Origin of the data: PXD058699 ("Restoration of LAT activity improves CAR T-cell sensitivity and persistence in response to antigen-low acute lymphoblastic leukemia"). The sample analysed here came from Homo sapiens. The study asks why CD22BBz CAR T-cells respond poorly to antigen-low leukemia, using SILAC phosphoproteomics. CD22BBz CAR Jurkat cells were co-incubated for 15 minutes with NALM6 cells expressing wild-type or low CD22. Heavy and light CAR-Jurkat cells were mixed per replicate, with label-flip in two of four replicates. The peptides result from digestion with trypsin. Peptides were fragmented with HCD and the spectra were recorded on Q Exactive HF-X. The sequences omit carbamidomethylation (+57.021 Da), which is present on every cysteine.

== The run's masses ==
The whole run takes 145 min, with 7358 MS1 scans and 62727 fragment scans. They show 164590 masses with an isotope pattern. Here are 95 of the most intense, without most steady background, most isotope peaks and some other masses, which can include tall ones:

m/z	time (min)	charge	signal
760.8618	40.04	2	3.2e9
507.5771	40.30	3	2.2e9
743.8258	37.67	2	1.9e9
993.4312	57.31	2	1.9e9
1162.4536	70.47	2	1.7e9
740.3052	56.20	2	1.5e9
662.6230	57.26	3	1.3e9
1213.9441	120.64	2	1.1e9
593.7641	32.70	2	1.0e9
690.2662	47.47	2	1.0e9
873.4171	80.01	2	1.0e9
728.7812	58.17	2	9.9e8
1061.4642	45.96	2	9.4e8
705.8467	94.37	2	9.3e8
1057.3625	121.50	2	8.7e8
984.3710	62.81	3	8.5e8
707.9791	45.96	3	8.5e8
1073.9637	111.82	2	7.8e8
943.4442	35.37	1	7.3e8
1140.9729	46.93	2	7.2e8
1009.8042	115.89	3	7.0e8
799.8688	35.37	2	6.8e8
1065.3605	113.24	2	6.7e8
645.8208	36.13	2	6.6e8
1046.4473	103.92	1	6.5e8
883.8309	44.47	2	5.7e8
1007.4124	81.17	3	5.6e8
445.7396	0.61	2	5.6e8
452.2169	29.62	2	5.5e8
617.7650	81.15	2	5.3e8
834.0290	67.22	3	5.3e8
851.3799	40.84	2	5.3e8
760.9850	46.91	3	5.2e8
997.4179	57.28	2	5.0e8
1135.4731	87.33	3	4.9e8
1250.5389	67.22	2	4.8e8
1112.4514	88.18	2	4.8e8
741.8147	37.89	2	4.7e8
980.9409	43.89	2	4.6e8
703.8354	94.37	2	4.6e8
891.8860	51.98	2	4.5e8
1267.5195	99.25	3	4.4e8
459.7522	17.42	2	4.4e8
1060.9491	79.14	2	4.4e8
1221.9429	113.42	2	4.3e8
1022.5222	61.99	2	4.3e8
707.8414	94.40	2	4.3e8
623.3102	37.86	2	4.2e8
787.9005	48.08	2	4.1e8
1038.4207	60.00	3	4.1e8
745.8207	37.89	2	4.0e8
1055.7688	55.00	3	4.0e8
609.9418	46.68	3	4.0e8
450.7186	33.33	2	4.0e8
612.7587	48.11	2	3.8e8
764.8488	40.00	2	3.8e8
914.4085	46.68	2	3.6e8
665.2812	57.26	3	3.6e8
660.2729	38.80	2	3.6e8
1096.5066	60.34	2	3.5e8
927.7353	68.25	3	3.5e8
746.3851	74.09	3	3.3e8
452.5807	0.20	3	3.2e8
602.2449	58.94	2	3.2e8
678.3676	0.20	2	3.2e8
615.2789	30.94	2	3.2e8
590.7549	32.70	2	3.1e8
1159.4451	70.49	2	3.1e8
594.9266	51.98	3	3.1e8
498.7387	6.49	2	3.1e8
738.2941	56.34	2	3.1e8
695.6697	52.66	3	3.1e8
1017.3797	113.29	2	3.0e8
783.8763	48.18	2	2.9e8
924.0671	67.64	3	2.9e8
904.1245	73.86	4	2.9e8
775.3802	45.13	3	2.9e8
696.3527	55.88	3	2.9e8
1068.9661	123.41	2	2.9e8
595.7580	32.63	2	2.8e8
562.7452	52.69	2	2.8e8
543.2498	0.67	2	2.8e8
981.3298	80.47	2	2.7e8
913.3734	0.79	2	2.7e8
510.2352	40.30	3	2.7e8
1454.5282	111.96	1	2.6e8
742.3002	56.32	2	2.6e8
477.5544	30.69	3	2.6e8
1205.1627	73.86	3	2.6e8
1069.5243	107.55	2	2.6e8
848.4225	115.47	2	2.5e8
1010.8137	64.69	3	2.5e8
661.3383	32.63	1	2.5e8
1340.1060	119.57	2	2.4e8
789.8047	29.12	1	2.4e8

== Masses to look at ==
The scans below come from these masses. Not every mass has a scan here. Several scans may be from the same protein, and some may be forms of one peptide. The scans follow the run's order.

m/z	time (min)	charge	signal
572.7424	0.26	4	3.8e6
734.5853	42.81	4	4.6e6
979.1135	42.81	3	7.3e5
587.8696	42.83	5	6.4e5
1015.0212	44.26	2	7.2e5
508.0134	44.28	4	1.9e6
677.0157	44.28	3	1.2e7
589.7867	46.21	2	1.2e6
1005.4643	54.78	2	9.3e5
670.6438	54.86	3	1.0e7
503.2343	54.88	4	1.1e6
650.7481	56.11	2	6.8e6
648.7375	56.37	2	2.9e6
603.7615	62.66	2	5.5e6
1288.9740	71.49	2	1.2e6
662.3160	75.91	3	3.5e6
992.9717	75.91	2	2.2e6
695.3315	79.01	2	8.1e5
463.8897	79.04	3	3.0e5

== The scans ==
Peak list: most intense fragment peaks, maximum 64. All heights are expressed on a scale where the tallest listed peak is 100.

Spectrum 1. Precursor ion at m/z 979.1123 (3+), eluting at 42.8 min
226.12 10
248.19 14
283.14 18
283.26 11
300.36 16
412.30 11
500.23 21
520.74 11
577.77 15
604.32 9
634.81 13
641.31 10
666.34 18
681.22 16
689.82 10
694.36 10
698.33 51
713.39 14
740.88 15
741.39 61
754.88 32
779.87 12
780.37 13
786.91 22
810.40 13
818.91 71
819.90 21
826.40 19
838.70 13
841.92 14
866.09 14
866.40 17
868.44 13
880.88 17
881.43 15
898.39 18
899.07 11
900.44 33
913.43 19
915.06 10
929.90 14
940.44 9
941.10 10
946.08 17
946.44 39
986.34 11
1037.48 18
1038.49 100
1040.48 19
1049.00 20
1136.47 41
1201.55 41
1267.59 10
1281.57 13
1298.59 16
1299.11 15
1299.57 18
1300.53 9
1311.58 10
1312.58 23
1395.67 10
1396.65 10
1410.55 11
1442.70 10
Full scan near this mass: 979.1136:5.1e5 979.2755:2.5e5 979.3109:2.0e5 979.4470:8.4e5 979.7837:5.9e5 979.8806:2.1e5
Identified fragments: y(2)+ +K(+4)K(+4) at 283.26, y(3)+ +E at 412.30, y(9)+ at 1136.47, b(6)+ at 604.32, b(7)+ +H at 741.39, b(12)++ at 641.31, b(13)+ +N at 1395.67, b(13)++ at 698.33, b(14)++ +L at 754.88, b(15)++ +Q at 818.91, b(16)++ +Y at 900.44, y(7)-H3PO4+ at 826.40, y(9)-H3PO4+ at 1038.49, y(10)-H3PO4+ at 1201.55, y(11)-NH3+ at 1410.55, y(12)-H3PO4+ at 1442.70, y(18)-H3PO4++ at 1049.00, b(13)-NH3++ at 689.82, b(15)-NH3++ at 810.40, b(17)-NH3++ at 940.44, a(7)+ at 713.39, internal-PQ at 226.12, internal-PQHH at 500.23
Rank 1: AGIPQHHPPM(ox)AQNLQYPDDS(ph)DDEK(+4)K(+4) 0.90
Source protein: Nectin-1 (NECTIN1, Q15223)

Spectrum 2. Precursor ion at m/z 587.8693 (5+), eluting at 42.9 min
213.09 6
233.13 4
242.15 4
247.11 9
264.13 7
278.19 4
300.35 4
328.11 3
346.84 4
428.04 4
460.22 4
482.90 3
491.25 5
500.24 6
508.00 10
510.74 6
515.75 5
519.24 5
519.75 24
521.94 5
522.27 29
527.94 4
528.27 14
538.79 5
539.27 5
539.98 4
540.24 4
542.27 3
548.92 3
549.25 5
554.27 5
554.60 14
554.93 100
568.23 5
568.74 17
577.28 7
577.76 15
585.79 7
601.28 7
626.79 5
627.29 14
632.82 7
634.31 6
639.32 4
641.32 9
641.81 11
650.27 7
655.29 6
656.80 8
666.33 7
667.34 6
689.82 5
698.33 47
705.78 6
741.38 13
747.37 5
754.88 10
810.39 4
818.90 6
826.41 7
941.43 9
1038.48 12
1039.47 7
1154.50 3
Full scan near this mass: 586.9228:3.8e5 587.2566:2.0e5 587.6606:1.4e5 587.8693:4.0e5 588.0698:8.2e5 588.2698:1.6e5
Same neutral mass as scan 1, in a different charge state and at about the same time. Recurring here: that scan's b(7)+, b(12)++, b(13)++, b(14)++ and b(15)++.
Identified fragments: y(9)++ at 568.74, y(10)++ +Y at 650.27, b(3)+ +AGI at 242.15, b(7)+ at 741.38, b(11)++ at 577.28, b(12)++ +Q at 641.32, b(13)++ +N at 698.33, b(14)++ +L at 754.88, b(15)++ +Q at 818.90, y(7)-H3PO4+ at 826.41, y(8)-H3PO4+ at 941.43, y(9)-H3PO4+ at 1038.48, y(9)-H3PO4++ at 519.75, y(10)-H3PO4++ at 601.28, y(11)-NH3++ at 705.78, b(13)-NH3++ at 689.82, b(15)-NH3++ at 810.39, internal-PDD at 328.11, internal-PQHH at 500.24, internal-PPM(ox)AQN at 655.29
Rank 1: AGIPQHHPPM(ox)AQNLQYPDDS(ph)DDEK(+4)K(+4) 0.90
Source protein: Nectin-1 (NECTIN1, Q15223)

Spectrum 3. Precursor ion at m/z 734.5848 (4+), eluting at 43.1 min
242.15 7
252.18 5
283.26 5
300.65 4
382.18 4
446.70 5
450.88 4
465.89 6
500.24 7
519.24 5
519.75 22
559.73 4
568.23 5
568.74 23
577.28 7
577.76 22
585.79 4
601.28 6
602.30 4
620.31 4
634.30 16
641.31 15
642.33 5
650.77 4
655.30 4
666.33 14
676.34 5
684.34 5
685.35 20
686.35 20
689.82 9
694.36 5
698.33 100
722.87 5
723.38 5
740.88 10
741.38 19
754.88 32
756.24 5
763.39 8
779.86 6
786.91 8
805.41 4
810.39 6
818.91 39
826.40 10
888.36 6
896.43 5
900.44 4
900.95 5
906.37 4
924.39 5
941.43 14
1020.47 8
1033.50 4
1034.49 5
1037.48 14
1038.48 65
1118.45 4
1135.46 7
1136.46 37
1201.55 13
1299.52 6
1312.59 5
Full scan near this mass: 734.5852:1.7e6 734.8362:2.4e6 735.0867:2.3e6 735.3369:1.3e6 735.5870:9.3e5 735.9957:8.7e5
Same neutral mass as scan 2, at another charge and at about the same time. The peaks in common include scan 2's b(3)+, b(7)+, b(11)++, b(12)++, b(13)++, b(14)++, b(15)++ and y(9)++.
Identified fragments: y(2)+ +K(+4)K(+4) at 283.26, y(9)+ at 1136.46, y(9)++ at 568.74, y(10)+ +Y at 1299.52, b(3)+ +AGI at 242.15, b(7)+ at 741.38, b(11)++ at 577.28, b(12)++ +Q at 641.31, b(13)++ +N at 698.33, b(13)+++ at 465.89, b(14)++ +L at 754.88, b(15)++ +Q at 818.91, b(16)++ +Y at 900.44, y(7)-H3PO4+ at 826.40, y(7)-H2O+ at 906.37, y(8)-H3PO4+ at 941.43, y(9)-H3PO4+ at 1038.48, y(9)-H2O+ at 1118.45, y(9)-H3PO4++ at 519.75, y(9)-H2O++ at 559.73, y(10)-H3PO4+ at 1201.55, y(10)-H3PO4++ at 601.28, b(13)-NH3++ at 689.82, b(15)-NH3++ at 810.39, internal-PQHH at 500.24
Rank 1: AGIPQHHPPM(ox)AQNLQYPDDS(ph)DDEK(+4)K(+4) 0.90
Source protein: Nectin-1 (NECTIN1, Q15223)

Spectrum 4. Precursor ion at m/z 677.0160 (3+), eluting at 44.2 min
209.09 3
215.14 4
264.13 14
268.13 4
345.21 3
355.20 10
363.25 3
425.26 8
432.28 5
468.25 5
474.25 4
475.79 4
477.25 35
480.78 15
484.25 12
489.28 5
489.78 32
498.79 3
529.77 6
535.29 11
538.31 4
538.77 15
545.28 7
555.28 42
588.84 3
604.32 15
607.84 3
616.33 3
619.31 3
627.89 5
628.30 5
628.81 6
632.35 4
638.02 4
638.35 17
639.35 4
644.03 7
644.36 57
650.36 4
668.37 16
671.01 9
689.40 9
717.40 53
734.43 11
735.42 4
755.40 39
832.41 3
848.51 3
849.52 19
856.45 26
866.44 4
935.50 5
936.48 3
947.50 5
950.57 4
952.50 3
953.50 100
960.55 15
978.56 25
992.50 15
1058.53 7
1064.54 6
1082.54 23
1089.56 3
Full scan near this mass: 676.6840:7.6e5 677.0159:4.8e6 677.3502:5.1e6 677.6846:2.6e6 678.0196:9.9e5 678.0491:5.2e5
Identified fragments: y(3)+ +SSR(+6) at 355.20, y(4)+ +E at 484.25, y(5)+ +A at 555.28, y(6)+ +I at 668.37, y(7)+ +S at 755.40, y(8)+ +T at 856.45, y(9)+ +P at 953.50, y(9)++ at 477.25, y(10)+ +E at 1082.54, y(11)++ +K(+4) at 607.84, b(3)+ +LSR(+6) at 363.25, b(5)+ +GD at 535.29, b(8)+ +S(ph)LK(+4) at 947.50, b(8)++ at 474.25, b(9)++ +E at 538.77, y(6)-H2O+ at 650.36, y(9)-H2O+ at 935.50, y(9)-NH3+ at 936.48, y(9)-H2O++ at 468.25, y(10)-H2O+ at 1064.54, b(6)-H3PO4+ at 604.32, b(7)-H3PO4+ at 717.40, b(8)-H3PO4+ at 849.52, b(8)-H3PO4++ at 425.26, b(9)-H3PO4+ at 978.56, b(9)-H2O+ at 1058.53, b(9)-H3PO4++ at 489.78, b(9)-H2O++ at 529.77, b(10)-H3PO4++ at 538.31, b(11)-H3PO4++ at 588.84, b(11)-H2O++ at 628.81, b(12)-H3PO4++ at 632.35, prec-H3PO4+++ at 644.36, prec-H2O+++ at 671.01
Rank 1: LSR(+6)GDS(ph)LK(+4)EPTSIAESSR(+6) 0.99
Source protein: Palmitoyltransferase ZDHHC5 (ZDHHC5, Q9C0B5)

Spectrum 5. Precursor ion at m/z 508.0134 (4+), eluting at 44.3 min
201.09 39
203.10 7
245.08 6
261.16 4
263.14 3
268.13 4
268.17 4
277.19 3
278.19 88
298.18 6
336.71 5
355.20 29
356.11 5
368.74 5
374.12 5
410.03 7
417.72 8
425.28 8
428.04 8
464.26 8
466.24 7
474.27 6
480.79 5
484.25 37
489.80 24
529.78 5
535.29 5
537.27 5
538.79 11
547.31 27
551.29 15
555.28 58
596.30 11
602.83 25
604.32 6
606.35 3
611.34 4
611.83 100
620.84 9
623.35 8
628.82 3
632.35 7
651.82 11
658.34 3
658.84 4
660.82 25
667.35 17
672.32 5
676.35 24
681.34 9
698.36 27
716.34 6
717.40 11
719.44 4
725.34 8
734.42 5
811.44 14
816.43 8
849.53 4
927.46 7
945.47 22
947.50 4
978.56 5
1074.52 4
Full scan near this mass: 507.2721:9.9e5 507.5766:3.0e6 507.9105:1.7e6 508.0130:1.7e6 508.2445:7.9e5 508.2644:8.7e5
The same neutral mass as scan 4, in a different charge state and at about the same time. Shared peaks include scan 4's b(5)+, b(8)+, y(3)+, y(4)+ and y(5)+.
Identified fragments: y(2)+ +SR(+6) at 268.17, y(3)+ +S at 355.20, y(4)+ +E at 484.25, y(5)+ +A at 555.28, b(5)+ at 535.29, b(8)+ +S(ph)LK(+4) at 947.50, b(12)++ at 681.34, y(4)-H2O+ at 466.24, y(5)-H2O+ at 537.27, b(6)-H3PO4+ at 604.32, b(7)-H3PO4+ at 717.40, b(8)-H3PO4+ at 849.53, b(9)-H3PO4+ at 978.56, b(11)-H2O++ at 628.82, b(12)-H3PO4++ at 632.35
Rank 1: LSR(+6)GDS(ph)LK(+4)EPTSIAESSR(+6) 0.85; alternatively LSR(+6)GDSLK(+4)EPTS(ph)IAESSR(+6) 0.05
Too few site-determining ions to place the modification firmly.
Source protein: Palmitoyltransferase ZDHHC5 (ZDHHC5, Q9C0B5)

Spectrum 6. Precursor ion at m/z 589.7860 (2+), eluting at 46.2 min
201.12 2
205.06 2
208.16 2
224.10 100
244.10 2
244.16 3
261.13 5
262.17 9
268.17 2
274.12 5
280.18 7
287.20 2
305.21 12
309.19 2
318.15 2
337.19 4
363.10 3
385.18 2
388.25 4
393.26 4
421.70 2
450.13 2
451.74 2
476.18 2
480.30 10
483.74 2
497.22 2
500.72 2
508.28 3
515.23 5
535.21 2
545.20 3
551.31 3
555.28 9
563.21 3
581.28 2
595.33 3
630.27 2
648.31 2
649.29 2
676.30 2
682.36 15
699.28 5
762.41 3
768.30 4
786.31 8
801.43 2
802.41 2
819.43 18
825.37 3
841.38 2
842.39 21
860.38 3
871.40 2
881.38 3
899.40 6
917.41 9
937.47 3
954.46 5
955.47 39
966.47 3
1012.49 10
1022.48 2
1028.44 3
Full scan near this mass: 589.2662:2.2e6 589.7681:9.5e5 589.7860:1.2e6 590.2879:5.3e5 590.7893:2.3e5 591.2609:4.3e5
Identified fragments: y(2)+ +EK(+4) at 280.18, y(3)+ +L at 393.26, y(4)+ +D at 508.28, y(7)+ +QS(ph)N at 917.41, b(2)+ +EK(+4) at 262.17, b(6)+ at 786.31, b(7)+ +L at 899.40, b(8)+ +E at 1028.44, y(7)-H3PO4+ at 819.43, b(2)-H2O+ at 244.16, b(6)-H2O+ at 768.30, b(7)-H3PO4+ at 801.43, b(7)-H2O+ at 881.38, prec-NH3++ at 581.28
Rank 1: EK(+4)QS(ph)NDLEK(+4) 0.25
Source protein: Spermatogenesis-associated protein 16 (SPATA16, Q9BXB7), if the peptide is right

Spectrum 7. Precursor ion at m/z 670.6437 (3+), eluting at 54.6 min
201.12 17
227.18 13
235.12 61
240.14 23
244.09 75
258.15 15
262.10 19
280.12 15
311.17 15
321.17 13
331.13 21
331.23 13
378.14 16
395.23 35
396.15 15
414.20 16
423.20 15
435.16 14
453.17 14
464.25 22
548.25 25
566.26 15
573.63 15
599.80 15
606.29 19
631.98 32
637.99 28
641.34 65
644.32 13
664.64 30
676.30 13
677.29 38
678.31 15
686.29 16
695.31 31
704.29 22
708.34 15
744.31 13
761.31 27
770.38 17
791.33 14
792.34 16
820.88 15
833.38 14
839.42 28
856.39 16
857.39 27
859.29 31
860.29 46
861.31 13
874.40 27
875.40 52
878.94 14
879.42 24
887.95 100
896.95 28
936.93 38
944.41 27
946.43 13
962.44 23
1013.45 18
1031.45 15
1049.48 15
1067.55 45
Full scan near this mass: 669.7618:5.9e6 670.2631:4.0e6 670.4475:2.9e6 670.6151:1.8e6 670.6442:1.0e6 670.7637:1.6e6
Identified fragments: y(5)+ at 641.34, y(5)++ at 321.17, y(6)+ +E at 770.38, y(9)+ +PSL at 1067.55, y(15)++ at 936.93, b(2)+ +HP at 235.12, y(14)-H3PO4++ at 839.42, y(15)-H3PO4++ at 887.95, b(7)-H3PO4++ at 423.20, b(11)-H2O++ at 676.30, prec-H3PO4+++ at 637.99, prec-H2O+++ at 664.64
Rank 1: HPSYR(+6)S(ph)EPSLEPESFR(+6) 0.45; alternatively HPS(ph)YR(+6)SEPSLEPESFR(+6) 0.35
Too few site-determining ions to place the modification firmly.
Source protein: Palmitoyltransferase ZDHHC5 (ZDHHC5, Q9C0B5), if the peptide is right

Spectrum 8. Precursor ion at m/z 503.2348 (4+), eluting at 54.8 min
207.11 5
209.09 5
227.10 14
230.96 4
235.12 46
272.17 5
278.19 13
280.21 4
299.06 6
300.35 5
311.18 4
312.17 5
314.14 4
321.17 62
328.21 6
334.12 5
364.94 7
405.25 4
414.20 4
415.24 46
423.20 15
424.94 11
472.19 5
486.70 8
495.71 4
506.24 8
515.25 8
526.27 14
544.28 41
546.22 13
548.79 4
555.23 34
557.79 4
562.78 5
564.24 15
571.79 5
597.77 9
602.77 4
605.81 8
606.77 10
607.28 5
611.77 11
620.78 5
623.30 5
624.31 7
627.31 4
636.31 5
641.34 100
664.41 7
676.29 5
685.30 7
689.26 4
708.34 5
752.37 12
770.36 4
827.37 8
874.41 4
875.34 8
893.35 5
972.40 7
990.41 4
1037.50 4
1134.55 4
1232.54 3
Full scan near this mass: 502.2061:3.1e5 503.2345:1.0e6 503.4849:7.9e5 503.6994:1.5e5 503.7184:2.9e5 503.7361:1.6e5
Identified fragments: y(2)+ +FR(+6) at 328.21, y(3)+ +S at 415.24, y(4)+ +E at 544.28, y(5)+ +P at 641.34, y(5)++ at 321.17, b(2)+ +HP at 235.12, b(7)++ at 472.19, b(9)++ +PS at 564.24, b(10)++ +L at 620.78, b(11)++ +E at 685.30, y(2)-NH3+ at 311.18, y(4)-H2O+ at 526.27, y(5)-NH3+ at 624.31, y(5)-H2O++ at 312.17, y(6)-H2O+ at 752.37, b(7)-H3PO4++ at 423.20, b(9)-H3PO4++ at 515.25, b(9)-H2O++ at 555.23, b(10)-H3PO4++ at 571.79, b(10)-H2O++ at 611.77, b(11)-H3PO4++ at 636.31, b(11)-H2O++ at 676.29, internal-EP-H2O at 209.09, internal-EP at 227.10, internal-SEP at 314.14
Rank 1: HPS(ph)YR(+6)SEPSLEPESFR(+6) 0.55; alternatively HPSYR(+6)S(ph)EPSLEPESFR(+6) 0.45
Too few site-determining ions to place the modification firmly.
Source protein: Palmitoyltransferase ZDHHC5 (ZDHHC5, Q9C0B5)

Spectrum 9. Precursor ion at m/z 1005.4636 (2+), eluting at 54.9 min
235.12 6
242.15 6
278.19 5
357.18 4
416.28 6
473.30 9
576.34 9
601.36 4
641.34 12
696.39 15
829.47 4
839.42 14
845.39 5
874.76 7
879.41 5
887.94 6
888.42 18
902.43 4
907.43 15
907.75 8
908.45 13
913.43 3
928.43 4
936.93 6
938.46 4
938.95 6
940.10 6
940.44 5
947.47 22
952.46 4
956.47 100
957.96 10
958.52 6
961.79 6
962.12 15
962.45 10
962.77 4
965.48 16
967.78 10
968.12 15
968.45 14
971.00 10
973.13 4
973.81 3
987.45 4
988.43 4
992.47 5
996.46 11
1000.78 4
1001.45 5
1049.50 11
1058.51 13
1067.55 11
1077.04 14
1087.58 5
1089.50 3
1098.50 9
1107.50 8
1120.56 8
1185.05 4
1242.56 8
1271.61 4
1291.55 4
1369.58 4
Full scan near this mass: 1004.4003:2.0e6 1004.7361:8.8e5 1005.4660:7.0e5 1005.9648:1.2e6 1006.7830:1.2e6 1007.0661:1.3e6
Identified fragments: y(5)+ at 641.34, y(9)+ at 1067.55, y(14)++ at 888.42, y(15)++ +P at 936.93, b(2)+ +HP at 235.12, b(11)+ at 1369.58, y(8)-H2O+ at 952.46, y(14)-H3PO4++ at 839.42, y(14)-H2O++ at 879.41, y(15)-H3PO4++ at 887.94, y(15)-NH3++ at 928.43, b(7)-H3PO4+ at 845.39, b(11)-H3PO4+ at 1271.61, prec-H3PO4++ at 956.47, prec-H2O++ at 996.46
Rank 1: HPSYR(+6)S(ph)EPSLEPESFR(+6) 0.50; alternatively HPS(ph)YR(+6)SEPSLEPESFR(+6) 0.15
Too few site-determining ions to place the modification firmly.
Source protein: Palmitoyltransferase ZDHHC5 (ZDHHC5, Q9C0B5), if the peptide is right

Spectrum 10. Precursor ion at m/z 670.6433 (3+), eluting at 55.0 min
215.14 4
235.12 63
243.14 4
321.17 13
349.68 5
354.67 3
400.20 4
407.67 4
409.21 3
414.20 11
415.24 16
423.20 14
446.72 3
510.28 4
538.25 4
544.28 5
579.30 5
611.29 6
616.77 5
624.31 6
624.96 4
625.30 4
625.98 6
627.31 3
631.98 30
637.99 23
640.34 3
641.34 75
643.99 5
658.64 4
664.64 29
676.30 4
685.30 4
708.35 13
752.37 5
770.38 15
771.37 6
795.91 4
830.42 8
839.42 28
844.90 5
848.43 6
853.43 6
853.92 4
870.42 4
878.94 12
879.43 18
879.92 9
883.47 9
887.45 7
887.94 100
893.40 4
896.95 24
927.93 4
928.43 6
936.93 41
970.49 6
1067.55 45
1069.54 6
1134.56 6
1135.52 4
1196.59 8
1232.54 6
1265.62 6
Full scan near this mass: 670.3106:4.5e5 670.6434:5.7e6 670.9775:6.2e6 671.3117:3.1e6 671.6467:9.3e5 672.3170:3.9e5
Identified fragments: y(3)+ +SFR(+6) at 415.24, y(4)+ +E at 544.28, y(5)+ +P at 641.34, y(5)++ at 321.17, y(6)+ +E at 770.38, y(7)+ +L at 883.47, y(8)+ +S at 970.49, y(9)+ +P at 1067.55, y(10)+ +E at 1196.59, y(13)++ +YR(+6)S(ph) at 844.90, y(15)++ +PS at 936.93, y(15)+++ at 624.96, b(2)+ +HP at 235.12, b(6)++ at 407.67, b(11)++ at 685.30, y(5)-NH3+ at 624.31, y(6)-H2O+ at 752.37, y(11)-H3PO4+ at 1265.62, y(13)-H3PO4++ at 795.91, y(14)-H3PO4++ at 839.42, y(15)-H3PO4++ at 887.94, y(15)-H2O++ at 927.93, y(15)-NH3++ at 928.43, b(7)-H3PO4++ at 423.20, b(11)-H2O++ at 676.30, prec-H3PO4+++ at 637.99, prec-H2O+++ at 664.64, internal-LE-CO at 215.14, internal-LE at 243.14, internal-PSYR(+6) at 510.28
Rank 1: HPSYR(+6)S(ph)EPSLEPESFR(+6) 0.95
Source protein: Palmitoyltransferase ZDHHC5 (ZDHHC5, Q9C0B5)

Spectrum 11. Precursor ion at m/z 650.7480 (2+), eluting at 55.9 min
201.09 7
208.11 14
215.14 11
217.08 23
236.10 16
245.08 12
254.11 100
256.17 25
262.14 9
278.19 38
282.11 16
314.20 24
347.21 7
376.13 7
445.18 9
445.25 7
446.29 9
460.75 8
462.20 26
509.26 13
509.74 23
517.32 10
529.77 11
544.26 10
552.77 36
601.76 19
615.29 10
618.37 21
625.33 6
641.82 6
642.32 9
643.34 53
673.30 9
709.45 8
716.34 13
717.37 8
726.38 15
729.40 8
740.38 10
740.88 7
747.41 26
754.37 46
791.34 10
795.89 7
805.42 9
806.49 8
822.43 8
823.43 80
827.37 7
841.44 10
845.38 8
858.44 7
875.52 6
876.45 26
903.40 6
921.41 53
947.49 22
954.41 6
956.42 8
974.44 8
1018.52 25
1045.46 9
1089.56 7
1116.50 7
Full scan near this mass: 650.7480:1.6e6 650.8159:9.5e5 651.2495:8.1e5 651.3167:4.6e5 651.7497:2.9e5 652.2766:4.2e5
Identified fragments: y(2)+ +YK(+4) at 314.20, y(3)+ +M at 445.25, y(5)+ +PT at 643.34, y(7)+ +PT(ph) at 921.41, y(8)++ +P at 509.74, y(5)-H2O+ at 625.33, y(6)-H3PO4+ at 726.38, y(7)-H3PO4+ at 823.43, y(7)-H2O+ at 903.40, y(8)-H3PO4++ at 460.75, b(3)-H3PO4+ at 282.11, prec-H3PO4++ at 601.76, internal-PPT(ph) at 376.13
Rank 1: DS(ph)PPT(ph)PTMYK(+4) 0.98
Source protein: Palmitoyltransferase ZDHHC5 (ZDHHC5, Q9C0B5)

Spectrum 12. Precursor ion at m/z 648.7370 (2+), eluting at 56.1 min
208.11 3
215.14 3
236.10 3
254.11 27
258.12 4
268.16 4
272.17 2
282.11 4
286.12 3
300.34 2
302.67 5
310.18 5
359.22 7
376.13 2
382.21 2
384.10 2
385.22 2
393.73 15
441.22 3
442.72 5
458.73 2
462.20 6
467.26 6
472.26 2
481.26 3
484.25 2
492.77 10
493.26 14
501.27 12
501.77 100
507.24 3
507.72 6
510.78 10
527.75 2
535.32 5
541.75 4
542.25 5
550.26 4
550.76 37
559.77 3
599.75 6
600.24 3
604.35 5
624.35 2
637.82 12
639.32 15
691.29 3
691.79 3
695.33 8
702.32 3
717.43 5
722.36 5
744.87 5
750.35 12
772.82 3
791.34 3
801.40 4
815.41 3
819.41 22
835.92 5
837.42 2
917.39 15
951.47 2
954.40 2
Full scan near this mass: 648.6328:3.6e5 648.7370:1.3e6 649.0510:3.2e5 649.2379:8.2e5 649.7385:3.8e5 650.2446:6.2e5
Compared with scan 11, this peptide measures about 4.02 Da lighter. Moved by the same mass, divided by the ion's charge: scan 11's y(2)+ to 310.18, y(3)+ to 441.22, y(5)+ to 639.32, y(7)+ to 917.39, y(8)++ to 507.72.
Identified fragments: y(2)+ +YK at 310.18, y(3)+ +M at 441.22, y(5)+ +PT at 639.32, y(7)+ +PT(ph) at 917.39, y(8)++ +P at 507.72, y(6)-H3PO4+ at 722.36, y(7)-H3PO4+ at 819.41, y(8)-H3PO4++ at 458.73, b(3)-H3PO4+ at 282.11, prec-H3PO4++ at 599.75
Rank 1: DS(ph)PPT(ph)PTMYK 0.99
Source protein: Palmitoyltransferase ZDHHC5 (ZDHHC5, Q9C0B5)

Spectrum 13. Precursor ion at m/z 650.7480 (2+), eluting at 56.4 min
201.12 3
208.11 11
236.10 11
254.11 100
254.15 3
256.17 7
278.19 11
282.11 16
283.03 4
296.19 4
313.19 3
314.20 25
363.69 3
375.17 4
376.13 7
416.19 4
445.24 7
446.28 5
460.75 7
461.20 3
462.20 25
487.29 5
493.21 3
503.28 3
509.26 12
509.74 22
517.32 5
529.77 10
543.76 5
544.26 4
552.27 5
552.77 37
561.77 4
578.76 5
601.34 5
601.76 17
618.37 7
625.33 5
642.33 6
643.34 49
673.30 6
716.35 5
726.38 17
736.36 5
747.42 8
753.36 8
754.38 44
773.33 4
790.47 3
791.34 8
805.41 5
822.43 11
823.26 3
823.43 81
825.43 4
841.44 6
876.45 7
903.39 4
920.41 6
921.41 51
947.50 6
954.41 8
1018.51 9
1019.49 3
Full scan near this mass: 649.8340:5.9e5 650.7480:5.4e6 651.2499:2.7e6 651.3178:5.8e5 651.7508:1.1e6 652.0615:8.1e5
The same precursor as scan 11 and at about the same time. The peaks in common include scan 11's y(2)+, y(3)+, y(5)+, y(7)+ and y(8)++.
Identified fragments: y(2)+ +YK(+4) at 314.20, y(3)+ +M at 445.24, y(5)+ +PT at 643.34, y(7)+ +PT(ph) at 921.41, y(7)++ at 461.20, y(8)++ +P at 509.74, b(2)+ +DS(ph) at 283.03, y(2)-H2O+ at 296.19, y(5)-H2O+ at 625.33, y(6)-H3PO4+ at 726.38, y(6)-H3PO4++ at 363.69, y(7)-H3PO4+ at 823.43, y(7)-H2O+ at 903.39, y(8)-H3PO4++ at 460.75, b(3)-H3PO4+ at 282.11, prec-H3PO4++ at 601.76, internal-PPT(ph) at 376.13, internal-PTMY at 493.21
Rank 1: DS(ph)PPT(ph)PTMYK(+4) 0.99
Source protein: Palmitoyltransferase ZDHHC5 (ZDHHC5, Q9C0B5)

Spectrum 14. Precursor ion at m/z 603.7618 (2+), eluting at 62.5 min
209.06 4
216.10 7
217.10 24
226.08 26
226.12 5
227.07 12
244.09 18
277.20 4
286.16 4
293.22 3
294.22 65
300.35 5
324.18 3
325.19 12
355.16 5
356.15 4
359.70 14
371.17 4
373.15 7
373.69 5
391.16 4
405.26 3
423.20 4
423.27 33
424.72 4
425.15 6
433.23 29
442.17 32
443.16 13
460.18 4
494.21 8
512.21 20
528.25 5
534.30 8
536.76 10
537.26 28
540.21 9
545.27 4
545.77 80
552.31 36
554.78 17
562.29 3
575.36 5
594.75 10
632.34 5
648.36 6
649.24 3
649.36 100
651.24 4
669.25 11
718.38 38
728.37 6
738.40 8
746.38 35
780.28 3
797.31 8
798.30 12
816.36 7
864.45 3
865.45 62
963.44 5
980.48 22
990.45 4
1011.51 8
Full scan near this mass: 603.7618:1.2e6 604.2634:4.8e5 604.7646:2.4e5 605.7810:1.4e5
Identified fragments: y(2)+ +LR(+6) at 294.22, y(3)+ +E at 423.27, y(4)+ +E at 552.31, y(5)+ +P at 649.36, y(5)++ at 325.19, y(6)+ +S(ph) at 816.36, b(2)+ +QD at 244.09, b(3)+ +F at 391.16, y(2)-NH3+ at 277.20, y(3)-H2O+ at 405.26, y(4)-H2O+ at 534.30, y(5)-NH3+ at 632.34, y(6)-H3PO4+ at 718.38, y(6)-H3PO4++ at 359.70, y(7)-H3PO4+ at 865.45, y(7)-H3PO4++ at 433.23, y(8)-H3PO4+ at 980.48, b(2)-H2O+ at 226.08, b(2)-NH3+ at 227.07, b(3)-H2O+ at 373.15, b(4)-H3PO4+ at 460.18, a(2)+ at 216.10, prec-H2O++ at 594.75, internal-PEE at 356.15
Rank 1: QDFS(ph)PEELR(+6) 0.99
Source protein: NEDD4-binding protein 3 (N4BP3, O15049)

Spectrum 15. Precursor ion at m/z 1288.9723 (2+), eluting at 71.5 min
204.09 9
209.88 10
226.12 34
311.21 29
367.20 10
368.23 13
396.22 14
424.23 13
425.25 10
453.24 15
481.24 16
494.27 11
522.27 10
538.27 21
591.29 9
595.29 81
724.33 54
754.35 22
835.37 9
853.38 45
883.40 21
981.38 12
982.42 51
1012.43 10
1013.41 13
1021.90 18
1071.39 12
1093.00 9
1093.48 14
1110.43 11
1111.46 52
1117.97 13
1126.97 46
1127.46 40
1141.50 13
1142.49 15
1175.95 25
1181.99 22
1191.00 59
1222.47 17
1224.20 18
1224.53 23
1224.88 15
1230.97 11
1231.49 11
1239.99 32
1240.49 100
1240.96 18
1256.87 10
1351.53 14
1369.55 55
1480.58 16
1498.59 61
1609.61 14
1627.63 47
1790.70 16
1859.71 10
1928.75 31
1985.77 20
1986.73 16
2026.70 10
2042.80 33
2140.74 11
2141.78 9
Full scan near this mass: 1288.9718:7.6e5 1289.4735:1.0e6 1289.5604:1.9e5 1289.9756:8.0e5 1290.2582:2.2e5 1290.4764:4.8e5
Identified fragments: y(3)+ +GER(+6) at 367.20, y(4)+ +G at 424.23, y(5)+ +G at 481.24, y(6)+ +G at 538.27, y(7)+ +G at 595.29, y(8)+ +E at 724.33, y(9)+ +E at 853.38, y(10)+ +E at 982.42, y(11)+ +E at 1111.46, y(12)+ +E at 1240.49, y(13)+ +E at 1369.55, y(14)+ +E at 1498.59, y(15)+ +E at 1627.63, y(16)+ +Y at 1790.70, b(3)+ +AGP at 226.12, b(5)+ +LG at 396.22, b(6)+ +G at 453.24, y(9)-H2O+ at 835.37, y(13)-H2O+ at 1351.53, y(14)-H2O+ at 1480.58, y(15)-H2O+ at 1609.61, y(17)-H3PO4+ at 1859.71, y(18)-H3PO4+ at 2026.70, y(20)-H3PO4+ at 2140.74, y(22)-H3PO4++ at 1175.95, b(7)-H3PO4+ at 522.27, b(10)-H3PO4+ at 981.38, a(5)+ at 368.23, a(6)+ at 425.25
Rank 1: AGPLGGS(ph)S(ph)YEEEEEEEEGGGGGER(+6) 0.98
Source protein: Nectin-1 (NECTIN1, Q15223)

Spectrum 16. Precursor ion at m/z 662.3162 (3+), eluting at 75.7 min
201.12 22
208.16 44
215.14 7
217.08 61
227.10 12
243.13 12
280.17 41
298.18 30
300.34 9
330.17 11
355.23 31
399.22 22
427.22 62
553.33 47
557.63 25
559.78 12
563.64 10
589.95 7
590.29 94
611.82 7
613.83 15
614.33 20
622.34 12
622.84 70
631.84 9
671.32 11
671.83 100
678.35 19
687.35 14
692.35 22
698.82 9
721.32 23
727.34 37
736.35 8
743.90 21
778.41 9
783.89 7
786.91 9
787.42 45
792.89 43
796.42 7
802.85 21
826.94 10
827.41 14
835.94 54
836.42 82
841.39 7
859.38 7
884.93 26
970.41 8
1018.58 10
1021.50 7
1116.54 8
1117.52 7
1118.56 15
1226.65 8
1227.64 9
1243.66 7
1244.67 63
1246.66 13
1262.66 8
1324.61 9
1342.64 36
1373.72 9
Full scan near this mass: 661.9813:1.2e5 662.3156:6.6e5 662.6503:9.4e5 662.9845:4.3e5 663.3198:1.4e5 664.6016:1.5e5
Identified fragments: y(2)+ +GK(+4) at 208.16, y(3)+ +F at 355.23, y(5)+ +PT at 553.33, y(9)+ at 1116.54, y(11)+ +PE at 1342.64, y(11)++ at 671.83, y(12)++ +E at 736.35, y(13)++ +L at 792.89, y(15)++ +PS at 884.93, y(15)+++ at 590.29, b(2)+ +SE at 217.08, y(6)-H3PO4+ at 622.34, y(9)-H3PO4+ at 1018.58, y(11)-H3PO4+ at 1244.67, y(11)-H3PO4++ at 622.84, y(12)-H3PO4+ at 1373.72, y(12)-H3PO4++ at 687.35, y(12)-H2O++ at 727.34, y(13)-H3PO4++ at 743.90, y(13)-H2O++ at 783.89, y(14)-H3PO4++ at 787.42, y(14)-H2O++ at 827.41, y(15)-H3PO4++ at 835.94, internal-SL at 201.12, internal-LE-CO at 215.14, internal-EP at 227.10, internal-LE at 243.13, internal-PSL-H2O at 280.17, internal-PSL at 298.18, internal-SLE at 330.17, internal-EPSL at 427.22
Rank 1: SEPSLEPESFR(+6)S(ph)PTFGK(+4) 0.90; alternatively SEPSLEPES(ph)FR(+6)SPTFGK(+4) 0.10
Too few site-determining ions to place the modification firmly.
Source protein: Palmitoyltransferase ZDHHC5 (ZDHHC5, Q9C0B5)

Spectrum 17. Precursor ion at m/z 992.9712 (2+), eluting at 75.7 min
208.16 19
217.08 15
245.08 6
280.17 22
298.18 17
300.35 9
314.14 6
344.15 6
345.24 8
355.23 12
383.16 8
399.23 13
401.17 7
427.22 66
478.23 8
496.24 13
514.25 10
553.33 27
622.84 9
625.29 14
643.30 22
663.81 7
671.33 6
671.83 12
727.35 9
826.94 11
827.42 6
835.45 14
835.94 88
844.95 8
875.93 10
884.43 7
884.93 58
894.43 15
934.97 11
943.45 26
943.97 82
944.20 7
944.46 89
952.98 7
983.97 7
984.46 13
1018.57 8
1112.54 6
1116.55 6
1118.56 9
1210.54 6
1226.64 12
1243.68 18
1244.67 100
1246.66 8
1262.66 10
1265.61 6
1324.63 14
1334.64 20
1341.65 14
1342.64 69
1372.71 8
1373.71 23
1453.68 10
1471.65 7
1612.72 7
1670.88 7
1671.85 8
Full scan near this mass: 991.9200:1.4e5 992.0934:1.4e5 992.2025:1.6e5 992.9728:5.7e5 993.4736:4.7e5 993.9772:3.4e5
The same neutral mass as scan 16, in a different charge state and at about the same time. Shared peaks include scan 16's b(2)+, y(2)+, y(3)+, y(5)+, y(9)+, y(11)+, y(11)++ and y(15)++.
Identified fragments: y(2)+ +GK(+4) at 208.16, y(3)+ +F at 355.23, y(5)+ +PT at 553.33, y(9)+ at 1116.55, y(11)+ +PE at 1342.64, y(11)++ at 671.83, y(15)++ at 884.93, b(2)+ +SE at 217.08, b(3)+ +P at 314.14, b(4)+ +S at 401.17, b(5)+ +L at 514.25, b(6)+ +E at 643.30, b(11)+ at 1265.61, y(9)-H3PO4+ at 1018.57, y(11)-H3PO4+ at 1244.67, y(11)-H2O+ at 1324.63, y(11)-H3PO4++ at 622.84, y(12)-H3PO4+ at 1373.71, y(12)-H2O+ at 1453.68, y(12)-H2O++ at 727.35, y(15)-H3PO4+ at 1670.88, y(15)-H3PO4++ at 835.94, y(15)-H2O++ at 875.93, b(4)-H2O+ at 383.16, b(5)-H2O+ at 496.24, b(6)-H2O+ at 625.29, b(12)-H3PO4+ at 1334.64, b(14)-H2O+ at 1612.72, prec-H3PO4++ at 943.97, prec-H2O++ at 983.97, prec-NH3++ at 984.46, internal-PSL-H2O at 280.17, internal-PSL at 298.18, internal-EPSL at 427.22
Rank 1: SEPSLEPESFR(+6)S(ph)PTFGK(+4) 0.98
Source protein: Palmitoyltransferase ZDHHC5 (ZDHHC5, Q9C0B5)

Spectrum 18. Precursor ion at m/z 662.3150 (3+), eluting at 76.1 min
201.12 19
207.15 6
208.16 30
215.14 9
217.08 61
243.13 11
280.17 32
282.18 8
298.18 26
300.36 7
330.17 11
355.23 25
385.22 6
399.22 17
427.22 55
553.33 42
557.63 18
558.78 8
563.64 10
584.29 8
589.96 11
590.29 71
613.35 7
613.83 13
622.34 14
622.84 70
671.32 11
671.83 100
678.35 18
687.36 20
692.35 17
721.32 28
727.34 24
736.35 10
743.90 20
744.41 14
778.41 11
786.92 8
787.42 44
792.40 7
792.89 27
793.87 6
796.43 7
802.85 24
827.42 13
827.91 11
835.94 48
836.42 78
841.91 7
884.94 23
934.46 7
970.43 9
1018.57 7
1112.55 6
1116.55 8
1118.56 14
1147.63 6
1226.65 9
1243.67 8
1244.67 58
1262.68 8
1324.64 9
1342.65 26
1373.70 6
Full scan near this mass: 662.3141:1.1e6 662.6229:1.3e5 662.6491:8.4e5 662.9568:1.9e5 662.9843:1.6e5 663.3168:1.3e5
The same precursor as scan 16 and at about the same time. Shared peaks include that scan's y(5)+, y(9)+, y(11)+, y(11)++, y(12)++, y(13)++, y(15)++ and y(15)+++.
Identified fragments: y(2)+ +GK(+4) at 208.16, y(3)+ +F at 355.23, y(5)+ +PT at 553.33, y(9)+ at 1116.55, y(9)++ at 558.78, y(11)+ +PE at 1342.65, y(11)++ at 671.83, y(12)++ +E at 736.35, y(13)++ +L at 792.89, y(15)++ +PS at 884.94, y(15)+++ at 590.29, b(2)+ +SE at 217.08, y(9)-H3PO4+ at 1018.57, y(11)-H3PO4+ at 1244.67, y(11)-H2O+ at 1324.64, y(11)-H3PO4++ at 622.84, y(12)-H3PO4++ at 687.36, y(12)-H2O++ at 727.34, y(13)-H3PO4++ at 743.90, y(14)-H3PO4++ at 787.42, y(15)-H3PO4++ at 835.94, internal-SL at 201.12, internal-LE-CO at 215.14, internal-LE at 243.13, internal-PSL-H2O at 280.17, internal-PSL at 298.18, internal-SLE at 330.17, internal-EPSL at 427.22
Rank 1: SEPSLEPESFR(+6)S(ph)PTFGK(+4) 0.90; alternatively SEPSLEPES(ph)FR(+6)SPTFGK(+4) 0.10
Too few site-determining ions to place the modification firmly.
Source protein: Palmitoyltransferase ZDHHC5 (ZDHHC5, Q9C0B5)

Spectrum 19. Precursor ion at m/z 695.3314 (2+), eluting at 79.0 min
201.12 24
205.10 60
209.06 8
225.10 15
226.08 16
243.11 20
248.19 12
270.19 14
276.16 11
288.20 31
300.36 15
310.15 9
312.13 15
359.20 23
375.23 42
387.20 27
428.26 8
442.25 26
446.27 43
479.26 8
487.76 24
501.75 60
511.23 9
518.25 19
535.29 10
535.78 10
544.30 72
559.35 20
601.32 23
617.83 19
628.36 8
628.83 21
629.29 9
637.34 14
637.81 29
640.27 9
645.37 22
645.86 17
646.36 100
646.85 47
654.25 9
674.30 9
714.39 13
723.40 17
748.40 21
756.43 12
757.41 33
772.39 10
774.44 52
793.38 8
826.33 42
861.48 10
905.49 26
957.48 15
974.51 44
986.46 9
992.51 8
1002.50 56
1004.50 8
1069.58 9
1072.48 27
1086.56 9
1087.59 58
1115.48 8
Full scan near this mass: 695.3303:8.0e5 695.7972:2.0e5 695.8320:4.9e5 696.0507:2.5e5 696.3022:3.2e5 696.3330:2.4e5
Identified fragments: y(2)+ +HK(+4) at 288.20, y(3)+ +S at 375.23, y(4)+ +A at 446.27, y(5)+ +L at 559.35, y(7)+ +QS at 774.44, y(8)+ +M at 905.49, y(9)+ +S(ph) at 1072.48, b(2)+ +GF at 205.10, y(2)-H2O+ at 270.19, y(4)-H2O+ at 428.26, y(6)-H2O+ at 628.36, y(7)-H2O+ at 756.43, y(7)-NH3+ at 757.41, y(9)-H3PO4+ at 974.51, y(9)-H3PO4++ at 487.76, y(10)-H3PO4+ at 1087.59, y(10)-H3PO4++ at 544.30, y(11)-H3PO4++ at 617.83, b(4)-H3PO4+ at 387.20, b(5)-H3PO4+ at 518.25, b(10)-H3PO4+ at 1004.50, internal-SL at 201.12, internal-SH at 225.10
Rank 1: GFLS(ph)MQSLASHK(+4) 0.99
Source protein: NEDD4-binding protein 3 (N4BP3, O15049)

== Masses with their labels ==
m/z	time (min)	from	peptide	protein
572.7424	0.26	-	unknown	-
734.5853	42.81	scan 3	AGIPQHHPPM(ox)AQNLQYPDDS(ph)DDEK(+4)K(+4)	NECTIN1
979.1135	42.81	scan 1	AGIPQHHPPM(ox)AQNLQYPDDS(ph)DDEK(+4)K(+4)	NECTIN1
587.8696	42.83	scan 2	AGIPQHHPPM(ox)AQNLQYPDDS(ph)DDEK(+4)K(+4)	NECTIN1
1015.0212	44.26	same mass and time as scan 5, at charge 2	LSR(+6)GDS(ph)LK(+4)EPTSIAESSR(+6) (site uncertain)	ZDHHC5
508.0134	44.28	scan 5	LSR(+6)GDS(ph)LK(+4)EPTSIAESSR(+6) (site uncertain)	ZDHHC5
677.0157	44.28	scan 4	LSR(+6)GDS(ph)LK(+4)EPTSIAESSR(+6)	ZDHHC5
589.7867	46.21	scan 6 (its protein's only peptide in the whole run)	EK(+4)QS(ph)NDLEK(+4) (only a guess)	SPATA16, if the peptide is right (rests on one peptide)
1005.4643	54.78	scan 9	HPSYR(+6)S(ph)EPSLEPESFR(+6) (uncertain)	ZDHHC5, if the peptide is right
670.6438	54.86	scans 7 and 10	HPSYR(+6)S(ph)EPSLEPESFR(+6)	ZDHHC5
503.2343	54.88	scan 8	HPS(ph)YR(+6)SEPSLEPESFR(+6) (site uncertain)	ZDHHC5
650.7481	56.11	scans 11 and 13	DS(ph)PPT(ph)PTMYK(+4)	ZDHHC5
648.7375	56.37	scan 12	DS(ph)PPT(ph)PTMYK	ZDHHC5
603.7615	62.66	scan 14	QDFS(ph)PEELR(+6)	N4BP3
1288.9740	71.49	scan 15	AGPLGGS(ph)S(ph)YEEEEEEEEGGGGGER(+6)	NECTIN1
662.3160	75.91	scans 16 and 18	SEPSLEPESFR(+6)S(ph)PTFGK(+4) (site uncertain)	ZDHHC5
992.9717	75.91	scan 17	SEPSLEPESFR(+6)S(ph)PTFGK(+4)	ZDHHC5
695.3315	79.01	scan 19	GFLS(ph)MQSLASHK(+4)	N4BP3
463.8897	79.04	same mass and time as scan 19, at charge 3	GFLS(ph)MQSLASHK(+4)	N4BP3

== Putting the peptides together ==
- Scans 1, 2, 3 and 15: 2 peptides of Nectin-1 (NECTIN1, Q15223). These scans cover residues 403-451 of its 517 residues.
- Scans 4, 5, 8, 10, 11, 12, 13, 16, 17 and 18: 4 peptides of Palmitoyltransferase ZDHHC5 (ZDHHC5, Q9C0B5). These scans cover residues 344-353 and 375-414 of its 715 residues. Scans 7 and 9 may belong here too.
- Scans 14 and 19: 2 peptides of NEDD4-binding protein 3 (N4BP3, O15049). These scans cover residues 22-30 and 127-138 of its 544 residues.